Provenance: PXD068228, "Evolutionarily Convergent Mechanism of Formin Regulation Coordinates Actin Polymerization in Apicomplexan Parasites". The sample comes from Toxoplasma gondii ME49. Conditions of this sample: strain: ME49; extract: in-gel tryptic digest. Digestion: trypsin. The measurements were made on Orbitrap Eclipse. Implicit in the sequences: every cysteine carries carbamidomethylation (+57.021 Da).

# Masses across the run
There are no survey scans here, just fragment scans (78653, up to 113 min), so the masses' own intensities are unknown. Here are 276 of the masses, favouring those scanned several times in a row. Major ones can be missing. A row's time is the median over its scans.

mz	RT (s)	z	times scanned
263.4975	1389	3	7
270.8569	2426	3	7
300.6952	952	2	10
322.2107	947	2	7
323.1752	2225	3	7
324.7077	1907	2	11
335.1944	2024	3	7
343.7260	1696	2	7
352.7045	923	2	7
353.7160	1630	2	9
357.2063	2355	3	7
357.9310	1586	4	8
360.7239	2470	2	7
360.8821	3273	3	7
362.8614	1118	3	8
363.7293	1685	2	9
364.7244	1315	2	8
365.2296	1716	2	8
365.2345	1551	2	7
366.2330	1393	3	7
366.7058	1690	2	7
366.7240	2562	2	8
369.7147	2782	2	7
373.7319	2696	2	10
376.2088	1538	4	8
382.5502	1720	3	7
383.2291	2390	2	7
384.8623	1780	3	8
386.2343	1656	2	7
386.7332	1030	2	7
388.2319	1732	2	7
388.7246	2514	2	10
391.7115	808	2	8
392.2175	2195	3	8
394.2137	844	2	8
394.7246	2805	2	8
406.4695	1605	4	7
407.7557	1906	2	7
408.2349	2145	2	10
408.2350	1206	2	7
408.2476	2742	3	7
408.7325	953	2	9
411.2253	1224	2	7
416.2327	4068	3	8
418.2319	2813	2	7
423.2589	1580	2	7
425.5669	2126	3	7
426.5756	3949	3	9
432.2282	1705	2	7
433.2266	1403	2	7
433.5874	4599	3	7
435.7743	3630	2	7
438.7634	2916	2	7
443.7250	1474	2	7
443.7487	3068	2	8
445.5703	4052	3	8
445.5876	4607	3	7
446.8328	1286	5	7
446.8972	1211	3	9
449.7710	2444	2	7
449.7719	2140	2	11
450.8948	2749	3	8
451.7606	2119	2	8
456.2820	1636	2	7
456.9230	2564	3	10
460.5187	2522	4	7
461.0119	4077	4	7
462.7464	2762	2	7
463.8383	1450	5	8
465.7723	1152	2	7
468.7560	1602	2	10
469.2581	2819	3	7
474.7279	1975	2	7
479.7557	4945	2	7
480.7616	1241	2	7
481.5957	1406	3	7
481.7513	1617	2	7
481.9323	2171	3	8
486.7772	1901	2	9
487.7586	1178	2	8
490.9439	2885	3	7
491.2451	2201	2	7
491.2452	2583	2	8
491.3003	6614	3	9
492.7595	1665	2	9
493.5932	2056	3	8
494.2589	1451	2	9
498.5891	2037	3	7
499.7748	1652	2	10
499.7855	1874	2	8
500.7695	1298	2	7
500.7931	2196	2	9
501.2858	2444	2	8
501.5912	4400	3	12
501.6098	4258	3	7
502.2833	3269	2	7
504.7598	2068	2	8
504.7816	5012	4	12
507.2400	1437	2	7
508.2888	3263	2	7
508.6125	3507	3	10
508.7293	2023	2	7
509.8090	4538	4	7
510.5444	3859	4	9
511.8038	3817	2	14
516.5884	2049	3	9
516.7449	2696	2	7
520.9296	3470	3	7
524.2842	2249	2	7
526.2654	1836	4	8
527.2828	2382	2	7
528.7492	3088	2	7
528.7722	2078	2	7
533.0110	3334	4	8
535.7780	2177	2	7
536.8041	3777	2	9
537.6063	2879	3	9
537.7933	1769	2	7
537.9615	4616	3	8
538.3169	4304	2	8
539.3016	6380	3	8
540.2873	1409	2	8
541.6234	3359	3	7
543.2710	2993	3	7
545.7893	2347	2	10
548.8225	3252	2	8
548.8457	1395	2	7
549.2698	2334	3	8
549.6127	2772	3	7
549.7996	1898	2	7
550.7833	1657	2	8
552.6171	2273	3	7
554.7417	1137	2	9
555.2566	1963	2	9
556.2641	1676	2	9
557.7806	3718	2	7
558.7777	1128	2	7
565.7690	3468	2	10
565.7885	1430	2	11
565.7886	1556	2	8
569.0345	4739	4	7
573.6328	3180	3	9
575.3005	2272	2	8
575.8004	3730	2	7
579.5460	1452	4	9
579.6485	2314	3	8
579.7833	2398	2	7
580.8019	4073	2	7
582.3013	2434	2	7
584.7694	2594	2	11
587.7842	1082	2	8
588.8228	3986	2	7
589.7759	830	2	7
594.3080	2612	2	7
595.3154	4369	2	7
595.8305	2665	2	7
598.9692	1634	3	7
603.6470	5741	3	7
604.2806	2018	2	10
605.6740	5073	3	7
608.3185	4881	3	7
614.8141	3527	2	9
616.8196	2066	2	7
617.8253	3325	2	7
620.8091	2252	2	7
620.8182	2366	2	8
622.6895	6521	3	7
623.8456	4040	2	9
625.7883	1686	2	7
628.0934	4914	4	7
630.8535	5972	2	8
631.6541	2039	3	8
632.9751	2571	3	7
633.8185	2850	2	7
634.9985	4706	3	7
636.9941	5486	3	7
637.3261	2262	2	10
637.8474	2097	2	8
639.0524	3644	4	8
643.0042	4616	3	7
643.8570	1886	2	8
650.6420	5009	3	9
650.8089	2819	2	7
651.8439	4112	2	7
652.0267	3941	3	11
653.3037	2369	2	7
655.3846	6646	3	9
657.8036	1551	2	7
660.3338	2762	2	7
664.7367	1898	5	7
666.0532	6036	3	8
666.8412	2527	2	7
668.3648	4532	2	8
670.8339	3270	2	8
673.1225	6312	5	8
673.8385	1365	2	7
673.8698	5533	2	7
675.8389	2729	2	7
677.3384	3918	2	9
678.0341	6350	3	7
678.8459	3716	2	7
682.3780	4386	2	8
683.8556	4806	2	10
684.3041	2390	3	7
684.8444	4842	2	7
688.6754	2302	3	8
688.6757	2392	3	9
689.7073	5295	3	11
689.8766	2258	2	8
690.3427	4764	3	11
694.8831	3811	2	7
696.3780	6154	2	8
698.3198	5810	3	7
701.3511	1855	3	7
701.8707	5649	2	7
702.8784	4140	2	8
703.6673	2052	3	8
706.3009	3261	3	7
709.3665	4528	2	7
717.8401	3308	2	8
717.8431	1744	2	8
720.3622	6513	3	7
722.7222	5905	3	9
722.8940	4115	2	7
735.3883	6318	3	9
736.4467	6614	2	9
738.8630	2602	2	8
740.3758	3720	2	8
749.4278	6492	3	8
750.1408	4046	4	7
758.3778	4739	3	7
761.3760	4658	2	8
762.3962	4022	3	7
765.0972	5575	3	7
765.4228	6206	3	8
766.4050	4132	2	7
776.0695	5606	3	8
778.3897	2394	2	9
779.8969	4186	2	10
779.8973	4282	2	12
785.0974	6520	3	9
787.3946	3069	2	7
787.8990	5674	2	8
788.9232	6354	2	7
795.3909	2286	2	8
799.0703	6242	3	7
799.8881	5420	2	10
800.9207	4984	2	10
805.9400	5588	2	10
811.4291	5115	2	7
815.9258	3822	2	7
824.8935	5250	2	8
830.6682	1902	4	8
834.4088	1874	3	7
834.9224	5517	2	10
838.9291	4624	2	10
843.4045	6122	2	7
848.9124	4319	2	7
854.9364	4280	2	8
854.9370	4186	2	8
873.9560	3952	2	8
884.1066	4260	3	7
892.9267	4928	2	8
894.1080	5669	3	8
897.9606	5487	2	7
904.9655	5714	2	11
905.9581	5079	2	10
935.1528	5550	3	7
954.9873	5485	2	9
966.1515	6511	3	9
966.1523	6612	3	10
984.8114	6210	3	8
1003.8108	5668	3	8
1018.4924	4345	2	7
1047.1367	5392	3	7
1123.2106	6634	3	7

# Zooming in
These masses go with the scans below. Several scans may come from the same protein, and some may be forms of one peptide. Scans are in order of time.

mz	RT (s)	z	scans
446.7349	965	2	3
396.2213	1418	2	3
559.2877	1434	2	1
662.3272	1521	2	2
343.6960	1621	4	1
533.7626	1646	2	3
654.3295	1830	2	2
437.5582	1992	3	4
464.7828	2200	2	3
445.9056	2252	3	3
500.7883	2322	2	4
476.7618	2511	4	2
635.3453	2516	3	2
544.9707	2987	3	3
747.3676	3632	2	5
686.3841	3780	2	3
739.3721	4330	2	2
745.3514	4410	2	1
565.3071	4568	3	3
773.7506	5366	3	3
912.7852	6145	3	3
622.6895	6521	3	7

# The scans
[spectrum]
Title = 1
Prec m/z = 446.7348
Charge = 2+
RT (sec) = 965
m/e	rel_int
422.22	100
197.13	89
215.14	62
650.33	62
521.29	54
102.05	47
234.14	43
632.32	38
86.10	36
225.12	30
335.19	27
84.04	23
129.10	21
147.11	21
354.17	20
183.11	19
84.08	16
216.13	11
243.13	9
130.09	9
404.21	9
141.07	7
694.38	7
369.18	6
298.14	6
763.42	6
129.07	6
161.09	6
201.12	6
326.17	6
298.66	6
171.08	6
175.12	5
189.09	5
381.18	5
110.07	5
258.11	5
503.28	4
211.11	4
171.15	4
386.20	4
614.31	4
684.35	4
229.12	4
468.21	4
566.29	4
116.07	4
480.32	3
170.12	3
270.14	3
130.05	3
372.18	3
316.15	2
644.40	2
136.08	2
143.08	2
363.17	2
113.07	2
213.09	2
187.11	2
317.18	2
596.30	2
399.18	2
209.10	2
Call: ELEVSTSK (confidence 99%)
Protein: Chaperonin cpn60, putative (TGME49_240600, A0A125YM67)
Identified fragments: 422.22: y4+ | 215.14: a2+ | 650.33: y6+ | 521.29: y5+ | 102.05: a1+ | 234.14: y2+ | 632.32: y6-H2O+ | 86.10: L/I immonium | 225.12: b2-H2O+ | 335.19: y3+ | 84.04: E-H2O immonium | 129.10: y1-H2O+ | 147.11: y1+ | 354.17: b3-H2O+ | 84.08: K-NH3 immonium | 216.13: y2-H2O+ | 243.13: b2+ | 130.09: y1-NH3+ | 404.21: y4-H2O+ | 298.14: internal-EVS-H2O | 763.42: y7+ | 161.09: internal-ST-CO | 201.12: internal-EV-CO | 171.08: internal-ST-H2O | 189.09: internal-ST | 503.28: y5-H2O+ | 211.11: internal-EV-H2O | 229.12: internal-EV | 372.18: b3+ | 316.15: internal-EVS | 187.11: internal-VS | 317.18: y3-H2O+

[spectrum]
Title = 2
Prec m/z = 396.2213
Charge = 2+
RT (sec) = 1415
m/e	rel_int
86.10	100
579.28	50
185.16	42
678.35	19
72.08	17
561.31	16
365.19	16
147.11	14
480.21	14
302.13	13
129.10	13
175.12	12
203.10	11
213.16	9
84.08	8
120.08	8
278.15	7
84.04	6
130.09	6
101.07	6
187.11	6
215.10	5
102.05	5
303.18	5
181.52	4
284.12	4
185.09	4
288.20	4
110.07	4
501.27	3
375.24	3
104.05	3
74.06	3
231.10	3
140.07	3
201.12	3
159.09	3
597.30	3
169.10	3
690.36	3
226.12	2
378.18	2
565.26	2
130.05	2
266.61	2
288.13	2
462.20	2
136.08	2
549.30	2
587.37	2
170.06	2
Call: IVVDSMK (confidence 99%)
Protein: Chaperonin cpn60, putative (TGME49_240600, A0A125YM67)
Identified fragments: 86.10: L/I immonium | 579.28: y5+ | 185.16: a2+ | 678.35: y6+ | 72.08: V immonium | 365.19: y3+ | 147.11: y1+ | 480.21: y4+ | 302.13: internal-VDS | 129.10: y1-H2O+ | 213.16: b2+ | 84.08: K-NH3 immonium | 278.15: y2+ | 130.09: y1-NH3+ | 187.11: internal-VD-CO | 215.10: internal-VD | 284.12: internal-VDS-H2O | 104.05: M immonium | 462.20: y4-H2O+

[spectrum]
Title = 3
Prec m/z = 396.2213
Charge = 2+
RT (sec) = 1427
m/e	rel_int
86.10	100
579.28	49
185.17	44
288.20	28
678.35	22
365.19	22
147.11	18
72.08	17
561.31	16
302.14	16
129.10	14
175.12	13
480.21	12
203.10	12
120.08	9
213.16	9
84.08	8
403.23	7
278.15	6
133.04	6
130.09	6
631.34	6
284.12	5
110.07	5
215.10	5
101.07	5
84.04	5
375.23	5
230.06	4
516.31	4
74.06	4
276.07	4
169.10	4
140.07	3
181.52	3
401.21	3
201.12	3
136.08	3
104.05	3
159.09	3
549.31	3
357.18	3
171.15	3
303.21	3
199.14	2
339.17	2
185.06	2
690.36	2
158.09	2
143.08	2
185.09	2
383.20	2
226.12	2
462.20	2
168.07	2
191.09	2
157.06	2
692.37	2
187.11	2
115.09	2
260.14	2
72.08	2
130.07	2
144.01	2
The same precursor as scan 2 and at about the same time. Shared peaks include that scan's b2+, y1+, y2+, y3+, y4+, y5+ and y6+.
Call: IVVDSMK (confidence 99%)
Protein: Chaperonin cpn60, putative (TGME49_240600, A0A125YM67)
Identified fragments: 86.10: L/I immonium | 579.28: y5+ | 185.17: a2+ | 678.35: y6+ | 365.19: y3+ | 147.11: y1+ | 72.08: V immonium | 302.14: internal-VDS | 129.10: y1-H2O+ | 480.21: y4+ | 213.16: b2+ | 84.08: K-NH3 immonium | 278.15: y2+ | 130.09: y1-NH3+ | 284.12: internal-VDS-H2O | 215.10: internal-VD | 401.21: internal-VVDS | 104.05: M immonium | 171.15: internal-VV-CO | 199.14: internal-VV | 462.20: y4-H2O+ | 187.11: internal-VD-CO | 260.14: y2-H2O+

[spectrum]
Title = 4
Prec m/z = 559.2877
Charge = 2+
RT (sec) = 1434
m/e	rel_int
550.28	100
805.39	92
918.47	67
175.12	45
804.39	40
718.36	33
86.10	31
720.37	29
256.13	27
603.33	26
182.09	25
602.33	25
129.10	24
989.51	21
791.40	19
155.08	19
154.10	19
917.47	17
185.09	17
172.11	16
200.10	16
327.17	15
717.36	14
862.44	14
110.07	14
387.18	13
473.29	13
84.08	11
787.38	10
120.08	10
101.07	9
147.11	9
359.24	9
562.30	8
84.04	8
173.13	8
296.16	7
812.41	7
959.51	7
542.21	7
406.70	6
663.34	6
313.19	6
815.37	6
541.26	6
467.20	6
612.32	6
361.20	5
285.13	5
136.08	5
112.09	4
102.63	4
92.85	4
Call: QALSDENAIR as its M+1 isotope (confidence 90%)
Protein: N-acetylgalactosaminide beta-1,3-galactosyltransferase (TGME49_239752, S8FAQ9)
Identified fragments: 805.39: y7+ isotope | 918.47: y8+ isotope | 175.12: y1+ | 804.39: y7+ | 718.36: y6+ isotope | 86.10: L/I immonium | 603.33: y5+ isotope | 182.09: b2-H2O+ | 602.33: y5+ | 917.47: y8+ | 172.11: a2+ | 200.10: b2+ | 717.36: y6+ | 473.29: y4+ | 101.07: a1+ | 359.24: y3+ | 84.04: E-H2O immonium | 296.16: b3-NH3+ | 313.19: b3+ | 112.09: R-NH3 immonium

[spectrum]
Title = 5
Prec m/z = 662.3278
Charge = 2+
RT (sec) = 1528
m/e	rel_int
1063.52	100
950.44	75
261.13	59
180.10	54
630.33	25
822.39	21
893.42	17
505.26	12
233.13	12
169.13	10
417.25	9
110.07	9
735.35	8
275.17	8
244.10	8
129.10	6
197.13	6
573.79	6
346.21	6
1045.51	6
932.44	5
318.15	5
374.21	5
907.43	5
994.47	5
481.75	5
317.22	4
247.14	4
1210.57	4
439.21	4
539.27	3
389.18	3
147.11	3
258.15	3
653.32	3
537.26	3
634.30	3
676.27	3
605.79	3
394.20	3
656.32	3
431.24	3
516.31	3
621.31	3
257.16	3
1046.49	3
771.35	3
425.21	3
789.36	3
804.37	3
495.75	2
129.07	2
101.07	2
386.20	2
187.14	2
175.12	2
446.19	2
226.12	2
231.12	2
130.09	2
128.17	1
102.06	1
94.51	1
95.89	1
Call: IM[Oxidation]IGASTETEQK (confidence 99%)
Protein: Chaperonin cpn60, putative (TGME49_240600, A0A125YM67)
Identified fragments: 1063.52: y10+ | 950.44: y9+ | 261.13: b2+ | 630.33: prec-CH4SO++ | 822.39: y7+ | 893.42: y8+ | 505.26: y4+ | 233.13: a2+ | 735.35: y6+ | 275.17: y2+ | 129.10: y1-H2O+ | 197.13: b2-CH4SO+ | 573.79: y11-CH4SO++ | 346.21: a3+ | 1045.51: y10-H2O+ | 932.44: y9-H2O+ | 318.15: internal-M[Oxidation]IG | 374.21: b3+ | 1210.57: y11+ | 389.18: internal-M[Oxidation]IGA | 147.11: y1+ | 258.15: y2-NH3+ | 653.32: prec-H2O++ | 634.30: y5+ | 605.79: y11++ | 431.24: b4+ | 257.16: y2-H2O+ | 804.37: y7-H2O+ | 129.07: internal-GA | 101.07: Q immonium | 386.20: y3-H2O+ | 130.09: y1-NH3+ | 102.06: E immonium

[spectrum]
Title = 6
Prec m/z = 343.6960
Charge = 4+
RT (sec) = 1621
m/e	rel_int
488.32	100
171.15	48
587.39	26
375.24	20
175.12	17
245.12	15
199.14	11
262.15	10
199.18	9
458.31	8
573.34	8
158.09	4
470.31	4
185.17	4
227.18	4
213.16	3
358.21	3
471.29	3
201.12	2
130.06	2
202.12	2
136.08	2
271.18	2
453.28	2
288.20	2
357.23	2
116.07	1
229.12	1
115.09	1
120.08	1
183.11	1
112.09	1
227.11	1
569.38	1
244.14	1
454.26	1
Call: DIAVATNAQLISR (confidence 90%)
Protein: Chaperonin cpn60, putative (TGME49_240600, A0A125YM67)
Identified fragments: 488.32: y4+ | 375.24: y3+ | 175.12: y1+ | 245.12: y2-NH3+ | 262.15: y2+ | 199.18: internal-LI-CO | 158.09: y1-NH3+ | 470.31: y4-H2O+ | 227.18: internal-LI | 358.21: y3-NH3+ | 471.29: y4-NH3+ | 201.12: a2+ | 357.23: y3-H2O+ | 229.12: b2+ | 112.09: R-NH3 immonium | 244.14: y2-H2O+

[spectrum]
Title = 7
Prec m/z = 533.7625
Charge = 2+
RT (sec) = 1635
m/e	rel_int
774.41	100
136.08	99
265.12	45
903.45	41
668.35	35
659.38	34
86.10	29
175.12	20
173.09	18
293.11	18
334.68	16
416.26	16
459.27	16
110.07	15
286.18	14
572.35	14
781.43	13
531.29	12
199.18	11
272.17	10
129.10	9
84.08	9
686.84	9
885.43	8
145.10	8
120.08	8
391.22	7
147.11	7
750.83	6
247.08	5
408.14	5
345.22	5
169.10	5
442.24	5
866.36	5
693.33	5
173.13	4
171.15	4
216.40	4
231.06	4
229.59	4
Call: YEDSINAVR (confidence 99%)
Protein: Chaperonin cpn60, putative (TGME49_240600, A0A125YM67)
Identified fragments: 774.41: y7+ | 136.08: Y immonium | 265.12: a2+ | 903.45: y8+ | 659.38: y6+ | 86.10: L/I immonium | 175.12: y1+ | 293.11: b2+ | 459.27: y4+ | 572.35: y5+ | 408.14: b3+ | 345.22: y3+ | 442.24: y4-NH3+

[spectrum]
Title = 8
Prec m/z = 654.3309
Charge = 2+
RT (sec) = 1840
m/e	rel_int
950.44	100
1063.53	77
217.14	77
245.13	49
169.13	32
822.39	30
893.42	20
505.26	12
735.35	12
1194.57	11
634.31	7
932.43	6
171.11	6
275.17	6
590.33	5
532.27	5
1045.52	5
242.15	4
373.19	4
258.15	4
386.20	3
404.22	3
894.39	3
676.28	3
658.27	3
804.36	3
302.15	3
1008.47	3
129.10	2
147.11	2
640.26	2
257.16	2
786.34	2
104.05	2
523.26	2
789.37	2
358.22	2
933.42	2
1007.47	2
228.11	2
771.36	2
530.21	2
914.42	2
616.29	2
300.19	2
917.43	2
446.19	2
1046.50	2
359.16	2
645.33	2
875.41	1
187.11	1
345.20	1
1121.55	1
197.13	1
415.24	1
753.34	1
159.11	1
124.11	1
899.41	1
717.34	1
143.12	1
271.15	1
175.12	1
Compared with scan 5, the neutral mass is about 15.99 Da lighter. Recurring here: scan 5's y2+, y4+, y5+, y6+, y7+, y8+, y9+ and y10+. Shifted by that mass: that scan's b2+ to 245.13, b3+ to 358.22, b4+ to 415.24, y11+ to 1194.57.
Call: IMIGASTETEQK (confidence 99%)
Protein: Chaperonin cpn60, putative (TGME49_240600, A0A125YM67)
Identified fragments: 950.44: y9+ | 1063.53: y10+ | 217.14: a2+ | 245.13: b2+ | 822.39: y7+ | 893.42: y8+ | 505.26: y4+ | 735.35: y6+ | 1194.57: y11+ | 634.31: y5+ | 932.43: y9-H2O+ | 171.11: internal-IG | 275.17: y2+ | 532.27: y10++ | 1045.52: y10-H2O+ | 242.15: internal-IGA | 373.19: internal-MIGA | 258.15: y2-NH3+ | 386.20: y3-H2O+ | 404.22: y3+ | 302.15: internal-MIG | 129.10: y1-H2O+ | 147.11: y1+ | 257.16: y2-H2O+ | 104.05: M immonium | 523.26: y10-H2O++ | 358.22: b3+ | 933.42: y9-NH3+ | 616.29: y5-H2O+ | 1046.50: y10-NH3+ | 359.16: internal-TEQ | 645.33: prec-H2O++ | 875.41: y8-H2O+ | 415.24: b4+ | 717.34: y6-H2O+ | 143.12: internal-IG-CO

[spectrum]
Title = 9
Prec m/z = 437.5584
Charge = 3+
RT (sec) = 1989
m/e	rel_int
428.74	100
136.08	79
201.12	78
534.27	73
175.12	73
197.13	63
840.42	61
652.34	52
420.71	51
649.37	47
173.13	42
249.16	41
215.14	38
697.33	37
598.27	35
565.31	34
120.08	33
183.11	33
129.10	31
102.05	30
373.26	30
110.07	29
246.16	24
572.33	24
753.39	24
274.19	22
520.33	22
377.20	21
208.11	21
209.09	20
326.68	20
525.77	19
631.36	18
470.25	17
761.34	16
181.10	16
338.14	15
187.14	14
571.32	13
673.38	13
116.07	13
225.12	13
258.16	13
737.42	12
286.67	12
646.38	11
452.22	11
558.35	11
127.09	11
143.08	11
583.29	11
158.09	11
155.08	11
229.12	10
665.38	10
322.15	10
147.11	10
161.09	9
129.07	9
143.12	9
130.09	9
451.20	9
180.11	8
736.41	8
Relative to scan 1, this peptide measures about 418.20 Da heavier. Shifted by that mass: that scan's y1+ to 565.31 (y4+ here), y2+ to 652.34 (y5+ here), y3+ to 753.39 (y6+ here), y4+ to 840.42 (y7+ here).
Call: ELEVSTSKFDR (confidence 99%)
Protein: Chaperonin cpn60, putative (TGME49_240600, A0A125YM67)
Identified fragments: 175.12: y1+ | 840.42: y7+ | 652.34: y5+ | 420.71: y7++ | 215.14: a2+ | 565.31: y4+ | 120.08: F immonium | 102.05: a1+ | 753.39: y6+ | 377.20: y6++ | 326.68: y5++ | 525.77: y9-H2O++ | 470.25: y8++ | 225.12: b2-H2O+ | 158.09: y1-NH3+

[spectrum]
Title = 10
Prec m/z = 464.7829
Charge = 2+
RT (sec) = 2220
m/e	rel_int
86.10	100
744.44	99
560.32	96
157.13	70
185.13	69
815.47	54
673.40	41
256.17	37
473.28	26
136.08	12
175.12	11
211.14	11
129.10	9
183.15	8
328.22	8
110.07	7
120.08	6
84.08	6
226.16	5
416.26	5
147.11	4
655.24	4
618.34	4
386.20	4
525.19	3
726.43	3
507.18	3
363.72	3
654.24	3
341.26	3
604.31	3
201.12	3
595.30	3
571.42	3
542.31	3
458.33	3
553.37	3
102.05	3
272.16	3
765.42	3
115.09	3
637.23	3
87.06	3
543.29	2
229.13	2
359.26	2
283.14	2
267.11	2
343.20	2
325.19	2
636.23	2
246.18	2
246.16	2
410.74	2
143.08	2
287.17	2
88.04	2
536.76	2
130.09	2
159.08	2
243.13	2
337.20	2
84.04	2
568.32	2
Call: IAALSGGIAR (confidence 99%)
Protein: Chaperonin cpn60, putative (TGME49_240600, A0A125YM67)
Identified fragments: 86.10: L/I immonium | 744.44: y8+ | 560.32: y6+ | 157.13: a2+ | 185.13: b2+ | 815.47: y9+ | 673.40: y7+ | 256.17: b3+ | 473.28: y5+ | 175.12: y1+ | 416.26: y4+ | 726.43: y8-H2O+ | 363.72: y8-H2O++ | 201.12: internal-LS | 115.09: internal-AA-CO | 543.29: y6-NH3+ | 229.13: y2-NH3+ | 343.20: internal-AALS | 246.16: y2+ | 143.08: internal-AA | 337.20: y7++

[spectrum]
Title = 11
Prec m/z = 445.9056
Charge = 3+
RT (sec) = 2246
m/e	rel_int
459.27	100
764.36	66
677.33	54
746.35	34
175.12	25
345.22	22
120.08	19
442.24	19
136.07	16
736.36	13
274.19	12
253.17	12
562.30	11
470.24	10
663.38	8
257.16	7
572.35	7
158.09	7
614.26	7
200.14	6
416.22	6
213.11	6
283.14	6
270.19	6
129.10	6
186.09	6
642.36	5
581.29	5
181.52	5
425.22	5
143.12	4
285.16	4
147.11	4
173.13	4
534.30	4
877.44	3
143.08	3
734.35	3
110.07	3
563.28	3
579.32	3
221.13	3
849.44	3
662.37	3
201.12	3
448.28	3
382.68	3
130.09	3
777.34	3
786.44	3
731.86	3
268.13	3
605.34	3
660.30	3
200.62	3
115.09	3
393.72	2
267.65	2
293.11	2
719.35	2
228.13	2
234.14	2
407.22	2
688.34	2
Against scan 7, this peptide measures about 269.18 Da heavier. Shared peaks include that scan's y1+, y3+, y4+ and y5+. Shifted by that mass: scan 7's b2+ to 562.30 (b4+ here), b3+ to 677.33 (b5+ here).
Call: LRYEDSINAVR (confidence 99%)
Protein: Chaperonin cpn60, putative (TGME49_240600, A0A125YM67)
Identified fragments: 459.27: y4+ | 764.36: b6+ | 677.33: b5+ | 746.35: b6-H2O+ | 175.12: y1+ | 345.22: y3+ | 442.24: y4-NH3+ | 136.07: Y immonium | 736.36: a6+ | 274.19: y2+ | 253.17: b2-NH3+ | 562.30: b4+ | 257.16: y2-NH3+ | 572.35: y5+ | 158.09: y1-NH3+ | 200.14: internal-IN-CO | 270.19: b2+ | 186.09: internal-NA | 642.36: y6-NH3+ | 285.16: internal-NAV | 173.13: internal-SI-CO | 534.30: a4+ | 877.44: b7+ | 201.12: internal-SI | 382.68: b6++ | 660.30: b5-NH3+ | 293.11: internal-YE | 228.13: internal-IN

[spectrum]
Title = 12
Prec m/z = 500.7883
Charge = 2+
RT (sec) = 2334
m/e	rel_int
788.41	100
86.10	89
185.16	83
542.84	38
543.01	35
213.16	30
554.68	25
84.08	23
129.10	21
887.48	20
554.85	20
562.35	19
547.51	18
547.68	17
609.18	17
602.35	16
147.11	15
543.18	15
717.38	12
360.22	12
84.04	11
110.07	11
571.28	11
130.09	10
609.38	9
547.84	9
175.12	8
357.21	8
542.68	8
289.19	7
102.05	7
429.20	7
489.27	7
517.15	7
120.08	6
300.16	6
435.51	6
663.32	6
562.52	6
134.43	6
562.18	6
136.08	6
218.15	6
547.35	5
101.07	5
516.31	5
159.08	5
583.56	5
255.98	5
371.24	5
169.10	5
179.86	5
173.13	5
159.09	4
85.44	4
Call: IVADIEAAAK (confidence 99%)
Protein: Chaperonin cpn60, putative (TGME49_240600, A0A125YM67)
Identified fragments: 788.41: y8+ | 86.10: L/I immonium | 185.16: a2+ | 213.16: b2+ | 84.08: K-NH3 immonium | 129.10: y1-H2O+ | 887.48: y9+ | 602.35: y6+ | 147.11: y1+ | 717.38: y7+ | 360.22: y4+ | 84.04: E-H2O immonium | 130.09: y1-NH3+ | 289.19: y3+ | 102.05: E immonium | 429.20: internal-ADIE | 489.27: y5+ | 300.16: internal-ADI | 218.15: y2+

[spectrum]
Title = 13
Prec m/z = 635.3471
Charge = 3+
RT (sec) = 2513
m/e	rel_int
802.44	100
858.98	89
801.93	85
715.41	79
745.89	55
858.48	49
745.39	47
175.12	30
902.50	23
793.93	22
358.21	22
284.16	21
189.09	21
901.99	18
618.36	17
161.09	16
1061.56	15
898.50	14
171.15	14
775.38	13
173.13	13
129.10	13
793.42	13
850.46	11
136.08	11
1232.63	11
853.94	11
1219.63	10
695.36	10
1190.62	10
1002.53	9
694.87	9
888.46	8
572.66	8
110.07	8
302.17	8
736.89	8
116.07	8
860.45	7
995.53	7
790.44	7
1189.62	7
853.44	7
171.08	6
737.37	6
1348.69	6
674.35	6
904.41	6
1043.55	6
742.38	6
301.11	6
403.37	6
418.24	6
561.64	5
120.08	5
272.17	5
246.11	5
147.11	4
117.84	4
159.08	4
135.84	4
Call: TSILTRPEYQPSIKDR (confidence 99%)
Protein: Chaperonin cpn60, putative (TGME49_240600, A0A125YM67)
Identified fragments: 802.44: y13++ isotope | 858.98: y14++ isotope | 801.93: y13++ | 715.41: y6+ | 745.89: y12++ isotope | 858.48: y14++ | 745.39: y12++ | 175.12: y1+ | 902.50: y15++ isotope | 793.93: y13-NH3++ isotope | 358.21: y6++ | 284.16: b3-H2O+ | 189.09: b2+ | 901.99: y15++ | 618.36: y5+ | 161.09: a2+ | 1061.56: b9+ | 898.50: b8+ | 793.42: y13-NH3++ | 136.08: Y immonium | 1232.63: y10+ | 1190.62: b10+ isotope | 694.87: y11++ | 302.17: b3+ | 1189.62: b10+ | 171.08: b2-H2O+ | 1043.55: b9-H2O+ | 418.24: y3+

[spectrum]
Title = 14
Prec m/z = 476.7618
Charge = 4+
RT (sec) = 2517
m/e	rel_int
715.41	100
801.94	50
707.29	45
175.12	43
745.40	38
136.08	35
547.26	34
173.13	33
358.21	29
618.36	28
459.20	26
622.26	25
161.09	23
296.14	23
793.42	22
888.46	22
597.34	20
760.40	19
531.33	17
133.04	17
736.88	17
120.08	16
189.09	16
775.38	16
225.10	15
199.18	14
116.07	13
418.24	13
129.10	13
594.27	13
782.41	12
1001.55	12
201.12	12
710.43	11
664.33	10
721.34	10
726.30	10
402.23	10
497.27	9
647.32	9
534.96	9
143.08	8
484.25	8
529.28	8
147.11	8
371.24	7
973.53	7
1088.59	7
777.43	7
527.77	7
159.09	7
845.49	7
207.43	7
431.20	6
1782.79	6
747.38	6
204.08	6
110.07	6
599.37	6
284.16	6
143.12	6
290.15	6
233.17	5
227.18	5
The same neutral mass as scan 13, in a different charge state and at about the same time. Shared peaks include that scan's b2+, y1+, y3+, y5+, y6+, y6++, y12++ and y13++.
Call: TSILTRPEYQPSIKDR (confidence 99%)
Protein: Chaperonin cpn60, putative (TGME49_240600, A0A125YM67)
Identified fragments: 715.41: y6+ | 801.94: y13++ | 175.12: y1+ | 745.40: y12++ | 136.08: Y immonium | 173.13: internal-SI-CO | 358.21: y6++ | 618.36: y5+ | 161.09: a2+ | 793.42: y13-NH3++ | 531.33: y4+ | 736.88: y12-NH3++ | 189.09: b2+ | 199.18: internal-IL-CO | 418.24: y3+ | 201.12: internal-SI | 497.27: y12+++ | 534.96: y13+++ | 484.25: internal-TRPE | 371.24: internal-LTR | 284.16: b3-H2O+ | 290.15: y2+ | 227.18: internal-IL

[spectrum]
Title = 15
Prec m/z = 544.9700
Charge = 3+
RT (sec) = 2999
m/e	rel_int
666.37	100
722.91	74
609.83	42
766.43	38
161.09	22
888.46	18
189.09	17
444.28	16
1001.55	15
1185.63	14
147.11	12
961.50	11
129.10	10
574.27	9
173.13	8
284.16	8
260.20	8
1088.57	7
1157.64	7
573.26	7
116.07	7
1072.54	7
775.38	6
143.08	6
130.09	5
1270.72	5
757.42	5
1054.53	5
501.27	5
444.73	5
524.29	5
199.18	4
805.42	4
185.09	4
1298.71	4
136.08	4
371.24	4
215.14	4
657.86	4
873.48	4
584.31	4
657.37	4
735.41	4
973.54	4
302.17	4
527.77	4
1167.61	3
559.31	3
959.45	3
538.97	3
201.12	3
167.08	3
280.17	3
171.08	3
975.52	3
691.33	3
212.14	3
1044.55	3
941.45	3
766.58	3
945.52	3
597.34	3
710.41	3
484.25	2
Compared with scan 14, this peptide measures about 271.13 Da lighter. Recurring here: scan 14's b2+. Shifted by that mass, divided by the ion's charge: that scan's y3+ to 147.11 (y1+ here), y4+ to 260.20 (y2+ here), y6+ to 444.28 (y4+ here), y12++ to 609.83 (y10++ here), y13++ to 666.37 (y11++ here).
Call: TSILTRPEYQPSIK (confidence 99%)
Protein: Chaperonin cpn60, putative (TGME49_240600, A0A125YM67)
Identified fragments: 666.37: y11++ | 722.91: y12++ | 609.83: y10++ | 766.43: y13++ | 161.09: a2+ | 189.09: b2+ | 444.28: y4+ | 147.11: y1+ | 961.50: y8+ | 129.10: y1-H2O+ | 173.13: internal-SI-CO | 284.16: b3-H2O+ | 260.20: y2+ | 130.09: y1-NH3+ | 757.42: y13-H2O++ | 185.09: internal-PS | 136.08: Y immonium | 371.24: internal-LTR | 215.14: internal-LT | 657.86: y11-NH3++ | 657.37: y11-H2O++ | 735.41: y6+ | 302.17: b3+ | 538.97: prec-H2O+++ | 201.12: internal-SI | 167.08: internal-PS-H2O | 171.08: b2-H2O+ | 1044.55: b9-NH3+ | 484.25: internal-TRPE

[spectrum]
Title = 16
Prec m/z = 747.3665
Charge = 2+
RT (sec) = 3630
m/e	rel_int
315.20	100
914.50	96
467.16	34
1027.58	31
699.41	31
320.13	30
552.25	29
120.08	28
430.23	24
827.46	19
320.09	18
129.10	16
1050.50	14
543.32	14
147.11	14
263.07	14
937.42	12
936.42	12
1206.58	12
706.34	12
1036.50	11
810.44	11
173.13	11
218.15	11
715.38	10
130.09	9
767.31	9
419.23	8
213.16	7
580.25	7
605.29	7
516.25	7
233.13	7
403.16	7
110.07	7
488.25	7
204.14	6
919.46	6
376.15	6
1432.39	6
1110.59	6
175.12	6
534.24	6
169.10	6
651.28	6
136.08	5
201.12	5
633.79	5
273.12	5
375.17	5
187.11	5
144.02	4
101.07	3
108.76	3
Call: FGDM[Oxidation]ISQGVIDPAK (confidence 99%)
Protein: Chaperonin cpn60, putative (TGME49_240600, A0A125YM67)
Identified fragments: 315.20: y3+ | 914.50: y9+ | 467.16: b4+ | 1027.58: y10+ | 699.41: y7+ | 320.13: b3+ | 552.25: a5+ | 120.08: F immonium | 430.23: y4+ | 827.46: y8+ | 320.09: internal-GDM[Oxidation] | 129.10: y1-H2O+ | 543.32: y5+ | 147.11: y1+ | 263.07: internal-DM[Oxidation] | 810.44: y8-NH3+ | 218.15: y2+ | 715.38: prec-CH4SO++ | 130.09: y1-NH3+ | 213.16: internal-VI | 580.25: b5+ | 516.25: b5-CH4SO+ | 403.16: b4-CH4SO+ | 376.15: internal-DM[Oxidation]I | 169.10: internal-PA | 201.12: y2-NH3+ | 273.12: internal-SQG | 101.07: Q immonium

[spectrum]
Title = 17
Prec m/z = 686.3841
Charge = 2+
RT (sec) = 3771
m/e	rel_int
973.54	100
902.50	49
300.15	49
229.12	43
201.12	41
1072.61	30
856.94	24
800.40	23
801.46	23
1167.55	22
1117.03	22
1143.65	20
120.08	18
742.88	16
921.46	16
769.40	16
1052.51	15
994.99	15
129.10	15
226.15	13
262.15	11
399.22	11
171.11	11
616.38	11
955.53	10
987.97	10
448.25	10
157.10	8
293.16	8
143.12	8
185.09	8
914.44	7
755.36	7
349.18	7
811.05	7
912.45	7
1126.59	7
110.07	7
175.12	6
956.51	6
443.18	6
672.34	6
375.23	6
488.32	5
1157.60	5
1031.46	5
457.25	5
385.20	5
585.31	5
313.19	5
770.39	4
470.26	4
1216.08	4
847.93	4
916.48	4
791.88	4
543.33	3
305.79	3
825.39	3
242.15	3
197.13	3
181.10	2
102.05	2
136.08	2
The same neutral mass as scan 6, at another charge, but 36 min later. The peaks in common include that scan's b2+, y1+, y2+, y3+ and y4+.
Call: DIAVATNAQLISR (confidence 99%)
Protein: Chaperonin cpn60, putative (TGME49_240600, A0A125YM67)
Identified fragments: 973.54: y9+ | 902.50: y8+ | 300.15: b3+ | 229.12: b2+ | 201.12: a2+ | 1072.61: y10+ | 801.46: y7+ | 1143.65: y11+ | 262.15: y2+ | 399.22: b4+ | 171.11: internal-AV | 616.38: y5+ | 955.53: y9-H2O+ | 143.12: internal-AV-CO | 175.12: y1+ | 956.51: y9-NH3+ | 375.23: y3+ | 488.32: y4+ | 470.26: b5+ | 242.15: internal-QL
Likely co-fragmented peptide: SPKPTEDFELDDSRPLFPSHVSSR/4 at m/z 686.59, with 185.09: b2+ | 313.19: b3+ | 349.18: y3+ | 448.25: y4+ | 585.31: y5+ | 672.34: y6+ | 755.36: b7+ | 769.40: y7+ | 1126.59: y10+

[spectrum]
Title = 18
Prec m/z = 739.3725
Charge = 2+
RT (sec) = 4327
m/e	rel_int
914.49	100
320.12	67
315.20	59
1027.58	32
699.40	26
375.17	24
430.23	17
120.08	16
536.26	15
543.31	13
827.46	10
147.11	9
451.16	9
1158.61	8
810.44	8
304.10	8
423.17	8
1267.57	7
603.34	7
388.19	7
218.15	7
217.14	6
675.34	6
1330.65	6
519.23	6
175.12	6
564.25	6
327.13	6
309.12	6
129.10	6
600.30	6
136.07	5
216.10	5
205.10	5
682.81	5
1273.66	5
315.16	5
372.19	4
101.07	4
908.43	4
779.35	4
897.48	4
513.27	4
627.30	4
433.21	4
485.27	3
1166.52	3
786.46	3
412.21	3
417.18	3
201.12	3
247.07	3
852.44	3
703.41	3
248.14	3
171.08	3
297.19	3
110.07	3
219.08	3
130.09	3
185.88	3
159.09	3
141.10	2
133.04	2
Compared with scan 16, the neutral mass is about 15.99 Da lighter. Recurring here: that scan's y2+, y3+, y4+, y5+, y7+, y8+, y9+ and y10+. Shifted by that mass: that scan's b4+ to 451.16, b5+ to 564.25.
Call: FGDMISQGVIDPAK (confidence 99%)
Protein: Chaperonin cpn60, putative (TGME49_240600, A0A125YM67)
Identified fragments: 914.49: y9+ | 320.12: b3+ | 315.20: y3+ | 1027.58: y10+ | 699.40: y7+ | 430.23: y4+ | 120.08: F immonium | 536.26: a5+ | 543.31: y5+ | 827.46: y8+ | 147.11: y1+ | 451.16: b4+ | 1158.61: y11+ | 810.44: y8-NH3+ | 304.10: internal-GDM | 423.17: a4+ | 218.15: y2+ | 1330.65: y13+ | 564.25: b5+ | 129.10: y1-H2O+ | 216.10: internal-SQ | 205.10: b2+ | 372.19: internal-SQGV | 101.07: Q immonium | 417.18: internal-GDMI | 201.12: y2-NH3+ | 247.07: internal-DM | 297.19: y3-H2O+ | 219.08: internal-DM-CO | 130.09: y1-NH3+

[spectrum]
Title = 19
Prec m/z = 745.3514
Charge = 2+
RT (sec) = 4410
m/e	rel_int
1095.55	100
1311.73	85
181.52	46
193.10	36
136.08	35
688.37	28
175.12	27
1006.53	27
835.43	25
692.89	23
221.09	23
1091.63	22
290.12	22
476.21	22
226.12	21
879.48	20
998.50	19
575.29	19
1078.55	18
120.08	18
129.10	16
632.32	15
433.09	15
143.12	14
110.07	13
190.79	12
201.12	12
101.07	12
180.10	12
Call: GYSSPYFLVGEDR (confidence 99%)
Protein: Chaperonin cpn60, putative (TGME49_240600, A0A125YM67)
Identified fragments: 1095.55: y9+ | 193.10: a2+ | 136.08: Y immonium | 688.37: y6+ | 175.12: y1+ | 835.43: y7+ | 221.09: b2+ | 290.12: b3-H2O+ | 476.21: y4+ | 998.50: y8+ | 575.29: y5+ | 120.08: F immonium

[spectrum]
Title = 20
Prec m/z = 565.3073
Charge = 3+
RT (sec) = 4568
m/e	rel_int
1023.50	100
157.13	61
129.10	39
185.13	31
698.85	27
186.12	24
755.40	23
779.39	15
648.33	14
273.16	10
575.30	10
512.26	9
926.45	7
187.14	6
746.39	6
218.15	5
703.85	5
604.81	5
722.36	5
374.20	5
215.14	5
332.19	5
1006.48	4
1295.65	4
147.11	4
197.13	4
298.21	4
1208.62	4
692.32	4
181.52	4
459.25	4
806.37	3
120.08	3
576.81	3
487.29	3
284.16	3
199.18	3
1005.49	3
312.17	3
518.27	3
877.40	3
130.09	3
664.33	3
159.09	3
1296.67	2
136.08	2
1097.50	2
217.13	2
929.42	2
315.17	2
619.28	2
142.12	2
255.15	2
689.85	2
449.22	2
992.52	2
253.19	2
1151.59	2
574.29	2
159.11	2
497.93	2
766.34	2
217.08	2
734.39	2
Call: AILTSGKPFGFGWNAK (confidence 99%)
Protein: Chaperonin cpn60, putative (TGME49_240600, A0A125YM67)
Identified fragments: 1023.50: y9+ | 157.13: a2+ | 129.10: y1-H2O+ | 185.13: b2+ | 698.85: y13++ | 186.12: internal-GK | 755.40: y14++ | 779.39: y7+ | 648.33: y12++ | 273.16: internal-SGK | 575.30: y5+ | 512.26: y9++ | 926.45: y8+ | 187.14: internal-LT-CO | 746.39: y14-H2O++ | 218.15: y2+ | 604.81: y11++ | 722.36: y6+ | 374.20: internal-TSGK | 215.14: internal-LT | 332.19: y3+ | 1006.48: y9-NH3+ | 1295.65: y12+ | 147.11: y1+ | 197.13: internal-LT-H2O | 298.21: b3+ | 1208.62: y11+ | 692.32: internal-PFGFGW | 120.08: F immonium | 518.27: y4+ | 130.09: y1-NH3+ | 159.09: W immonium | 315.17: y3-NH3+ | 255.15: internal-SGK-H2O | 689.85: y13-H2O++ | 449.22: internal-PFGF | 1151.59: y10+

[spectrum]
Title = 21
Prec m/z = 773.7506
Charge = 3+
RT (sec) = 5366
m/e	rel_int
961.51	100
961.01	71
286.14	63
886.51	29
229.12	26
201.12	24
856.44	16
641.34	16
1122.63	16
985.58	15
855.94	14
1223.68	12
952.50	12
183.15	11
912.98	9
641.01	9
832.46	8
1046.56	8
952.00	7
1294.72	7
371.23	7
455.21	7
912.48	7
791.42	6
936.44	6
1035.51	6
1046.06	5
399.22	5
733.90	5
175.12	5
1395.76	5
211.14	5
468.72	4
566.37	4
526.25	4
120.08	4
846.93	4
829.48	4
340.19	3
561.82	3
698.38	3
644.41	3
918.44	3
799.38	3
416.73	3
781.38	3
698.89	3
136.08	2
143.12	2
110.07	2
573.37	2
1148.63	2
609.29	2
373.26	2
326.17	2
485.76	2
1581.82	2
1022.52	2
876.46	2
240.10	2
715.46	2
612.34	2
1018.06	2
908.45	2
Call: DLGLPLEDATATHVGNAASIVVR (confidence 99%)
Protein: Chaperonin cpn60, putative (TGME49_240600, A0A125YM67)
Identified fragments: 961.51: y19++ isotope | 961.01: y19++ | 286.14: b3+ | 886.51: y9+ | 229.12: b2+ | 201.12: a2+ | 856.44: y17++ isotope | 1122.63: y11+ | 985.58: y10+ | 855.94: y17++ | 1223.68: y12+ | 952.50: y19-NH3++ | 183.15: internal-LP-CO | 912.98: y18++ isotope | 1046.56: y21++ isotope | 952.00: y19-H2O++ | 1294.72: y13+ | 371.23: a4+ | 455.21: internal-PLED | 912.48: y18++ | 791.42: y16++ | 1046.06: y21++ | 399.22: b4+ | 733.90: y15++ | 175.12: y1+ | 1395.76: y14+ | 211.14: internal-LP | 526.25: internal-PLEDA | 846.93: y17-H2O++ | 829.48: y8+ | 340.19: internal-PLE | 561.82: y11++ | 698.38: y14++ | 644.41: y6+ | 110.07: H immonium | 573.37: y5+ | 373.26: y3+ | 1581.82: y16+ | 715.46: y7+ | 612.34: y12++ | 908.45: b19-H2O++

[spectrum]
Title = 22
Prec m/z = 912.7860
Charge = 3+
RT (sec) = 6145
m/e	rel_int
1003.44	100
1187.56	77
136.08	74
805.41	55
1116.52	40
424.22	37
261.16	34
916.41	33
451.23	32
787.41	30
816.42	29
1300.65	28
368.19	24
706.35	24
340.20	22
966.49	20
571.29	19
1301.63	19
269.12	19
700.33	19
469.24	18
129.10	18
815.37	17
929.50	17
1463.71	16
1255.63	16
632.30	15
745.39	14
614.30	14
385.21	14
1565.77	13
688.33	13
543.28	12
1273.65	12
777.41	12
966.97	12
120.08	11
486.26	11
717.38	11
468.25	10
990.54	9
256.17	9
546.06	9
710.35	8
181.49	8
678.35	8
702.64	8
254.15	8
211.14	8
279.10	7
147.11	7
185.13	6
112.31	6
Call: AALETGYVPGGGVTYLALSTDEFYNK (confidence 99%)
Protein: Chaperonin cpn60, putative (TGME49_240600, A0A125YM67)
Identified fragments: 1003.44: y8+ | 1187.56: y10+ | 136.08: Y immonium | 805.41: b8+ | 1116.52: y9+ | 424.22: y3+ | 261.16: y2+ | 916.41: y7+ | 787.41: b8-H2O+ | 1300.65: y11+ | 368.19: internal-PGGGV | 706.35: b7+ | 966.49: y18++ | 571.29: y4+ | 269.12: internal-PGGG | 700.33: y5+ | 469.24: internal-PGGGVT | 129.10: y1-H2O+ | 815.37: y6+ | 1463.71: y12+ | 1255.63: b14-H2O+ | 385.21: b4+ | 688.33: b7-H2O+ | 543.28: b6+ | 1273.65: b14+ | 777.41: a8+ | 120.08: F immonium | 486.26: b5+ | 468.25: b5-H2O+ | 256.17: b3+ | 678.35: a7+ | 254.15: internal-VPG | 147.11: y1+ | 185.13: internal-AL

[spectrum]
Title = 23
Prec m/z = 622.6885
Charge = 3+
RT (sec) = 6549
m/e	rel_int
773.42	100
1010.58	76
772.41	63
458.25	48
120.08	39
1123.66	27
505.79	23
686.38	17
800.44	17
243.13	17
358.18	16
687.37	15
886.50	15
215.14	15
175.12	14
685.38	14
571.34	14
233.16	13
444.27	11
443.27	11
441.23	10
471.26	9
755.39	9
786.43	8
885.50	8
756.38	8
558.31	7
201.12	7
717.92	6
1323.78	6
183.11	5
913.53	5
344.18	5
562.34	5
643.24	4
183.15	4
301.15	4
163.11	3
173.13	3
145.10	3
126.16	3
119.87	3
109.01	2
Call: IETAQSILPILEHFVR (confidence 99%)
Protein: Chaperonin cpn60, putative (TGME49_240600, A0A125YM67)
Identified fragments: 1010.58: y8+ | 120.08: F immonium | 1123.66: y9+ | 505.79: y8++ | 800.44: y6+ | 243.13: b2+ | 215.14: a2+ | 175.12: y1+ | 201.12: internal-SI | 1323.78: y11+ | 183.11: internal-SI-H2O | 913.53: y7+ | 344.18: b3+ | 562.34: y9++ | 301.15: internal-TAQ | 173.13: internal-SI-CO

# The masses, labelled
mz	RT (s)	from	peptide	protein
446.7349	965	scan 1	ELEVSTSK	Chaperonin cpn60, putative (A0A125YM67)
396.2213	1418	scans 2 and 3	IVVDSMK	Chaperonin cpn60, putative (A0A125YM67)
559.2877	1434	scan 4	QALSDENAIR as its M+1 isotope	N-acetylgalactosaminide beta-1,3-galactosyltransferase (S8FAQ9)
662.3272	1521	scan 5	IM[Oxidation]IGASTETEQK	Chaperonin cpn60, putative (A0A125YM67)
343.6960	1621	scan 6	DIAVATNAQLISR	Chaperonin cpn60, putative (A0A125YM67)
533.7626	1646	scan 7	YEDSINAVR	Chaperonin cpn60, putative (A0A125YM67)
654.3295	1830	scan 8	IMIGASTETEQK	Chaperonin cpn60, putative (A0A125YM67)
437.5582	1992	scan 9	ELEVSTSKFDR	Chaperonin cpn60, putative (A0A125YM67)
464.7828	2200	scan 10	IAALSGGIAR	Chaperonin cpn60, putative (A0A125YM67)
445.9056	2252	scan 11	LRYEDSINAVR	Chaperonin cpn60, putative (A0A125YM67)
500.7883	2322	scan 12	IVADIEAAAK	Chaperonin cpn60, putative (A0A125YM67)
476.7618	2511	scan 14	TSILTRPEYQPSIKDR	Chaperonin cpn60, putative (A0A125YM67)
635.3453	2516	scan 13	TSILTRPEYQPSIKDR	Chaperonin cpn60, putative (A0A125YM67)
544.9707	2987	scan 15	TSILTRPEYQPSIK	Chaperonin cpn60, putative (A0A125YM67)
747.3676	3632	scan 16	FGDM[Oxidation]ISQGVIDPAK	Chaperonin cpn60, putative (A0A125YM67)
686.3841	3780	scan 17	DIAVATNAQLISR	Chaperonin cpn60, putative (A0A125YM67)
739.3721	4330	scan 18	FGDMISQGVIDPAK	Chaperonin cpn60, putative (A0A125YM67)
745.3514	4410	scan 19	GYSSPYFLVGEDR	Chaperonin cpn60, putative (A0A125YM67)
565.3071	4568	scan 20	AILTSGKPFGFGWNAK	Chaperonin cpn60, putative (A0A125YM67)
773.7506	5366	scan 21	DLGLPLEDATATHVGNAASIVVR	Chaperonin cpn60, putative (A0A125YM67)
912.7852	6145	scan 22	AALETGYVPGGGVTYLALSTDEFYNK	Chaperonin cpn60, putative (A0A125YM67)
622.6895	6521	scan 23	IETAQSILPILEHFVR	Chaperonin cpn60, putative (A0A125YM67)

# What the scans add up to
- Scans 1, 2, 3, 5, 6, 7, 8, 9, 10, 11, 12, 13, 14, 15, 16, 17, 18, 19, 20, 21, 22 and 23: 17 peptides of Chaperonin cpn60, putative (TGME49_240600, A0A125YM67). These scans cover residues 291-303, 320-335, 384-419, 423-438, 445-455, 462-483, 487-533, 567-573, 593-608 and 612-625 of its 667 residues.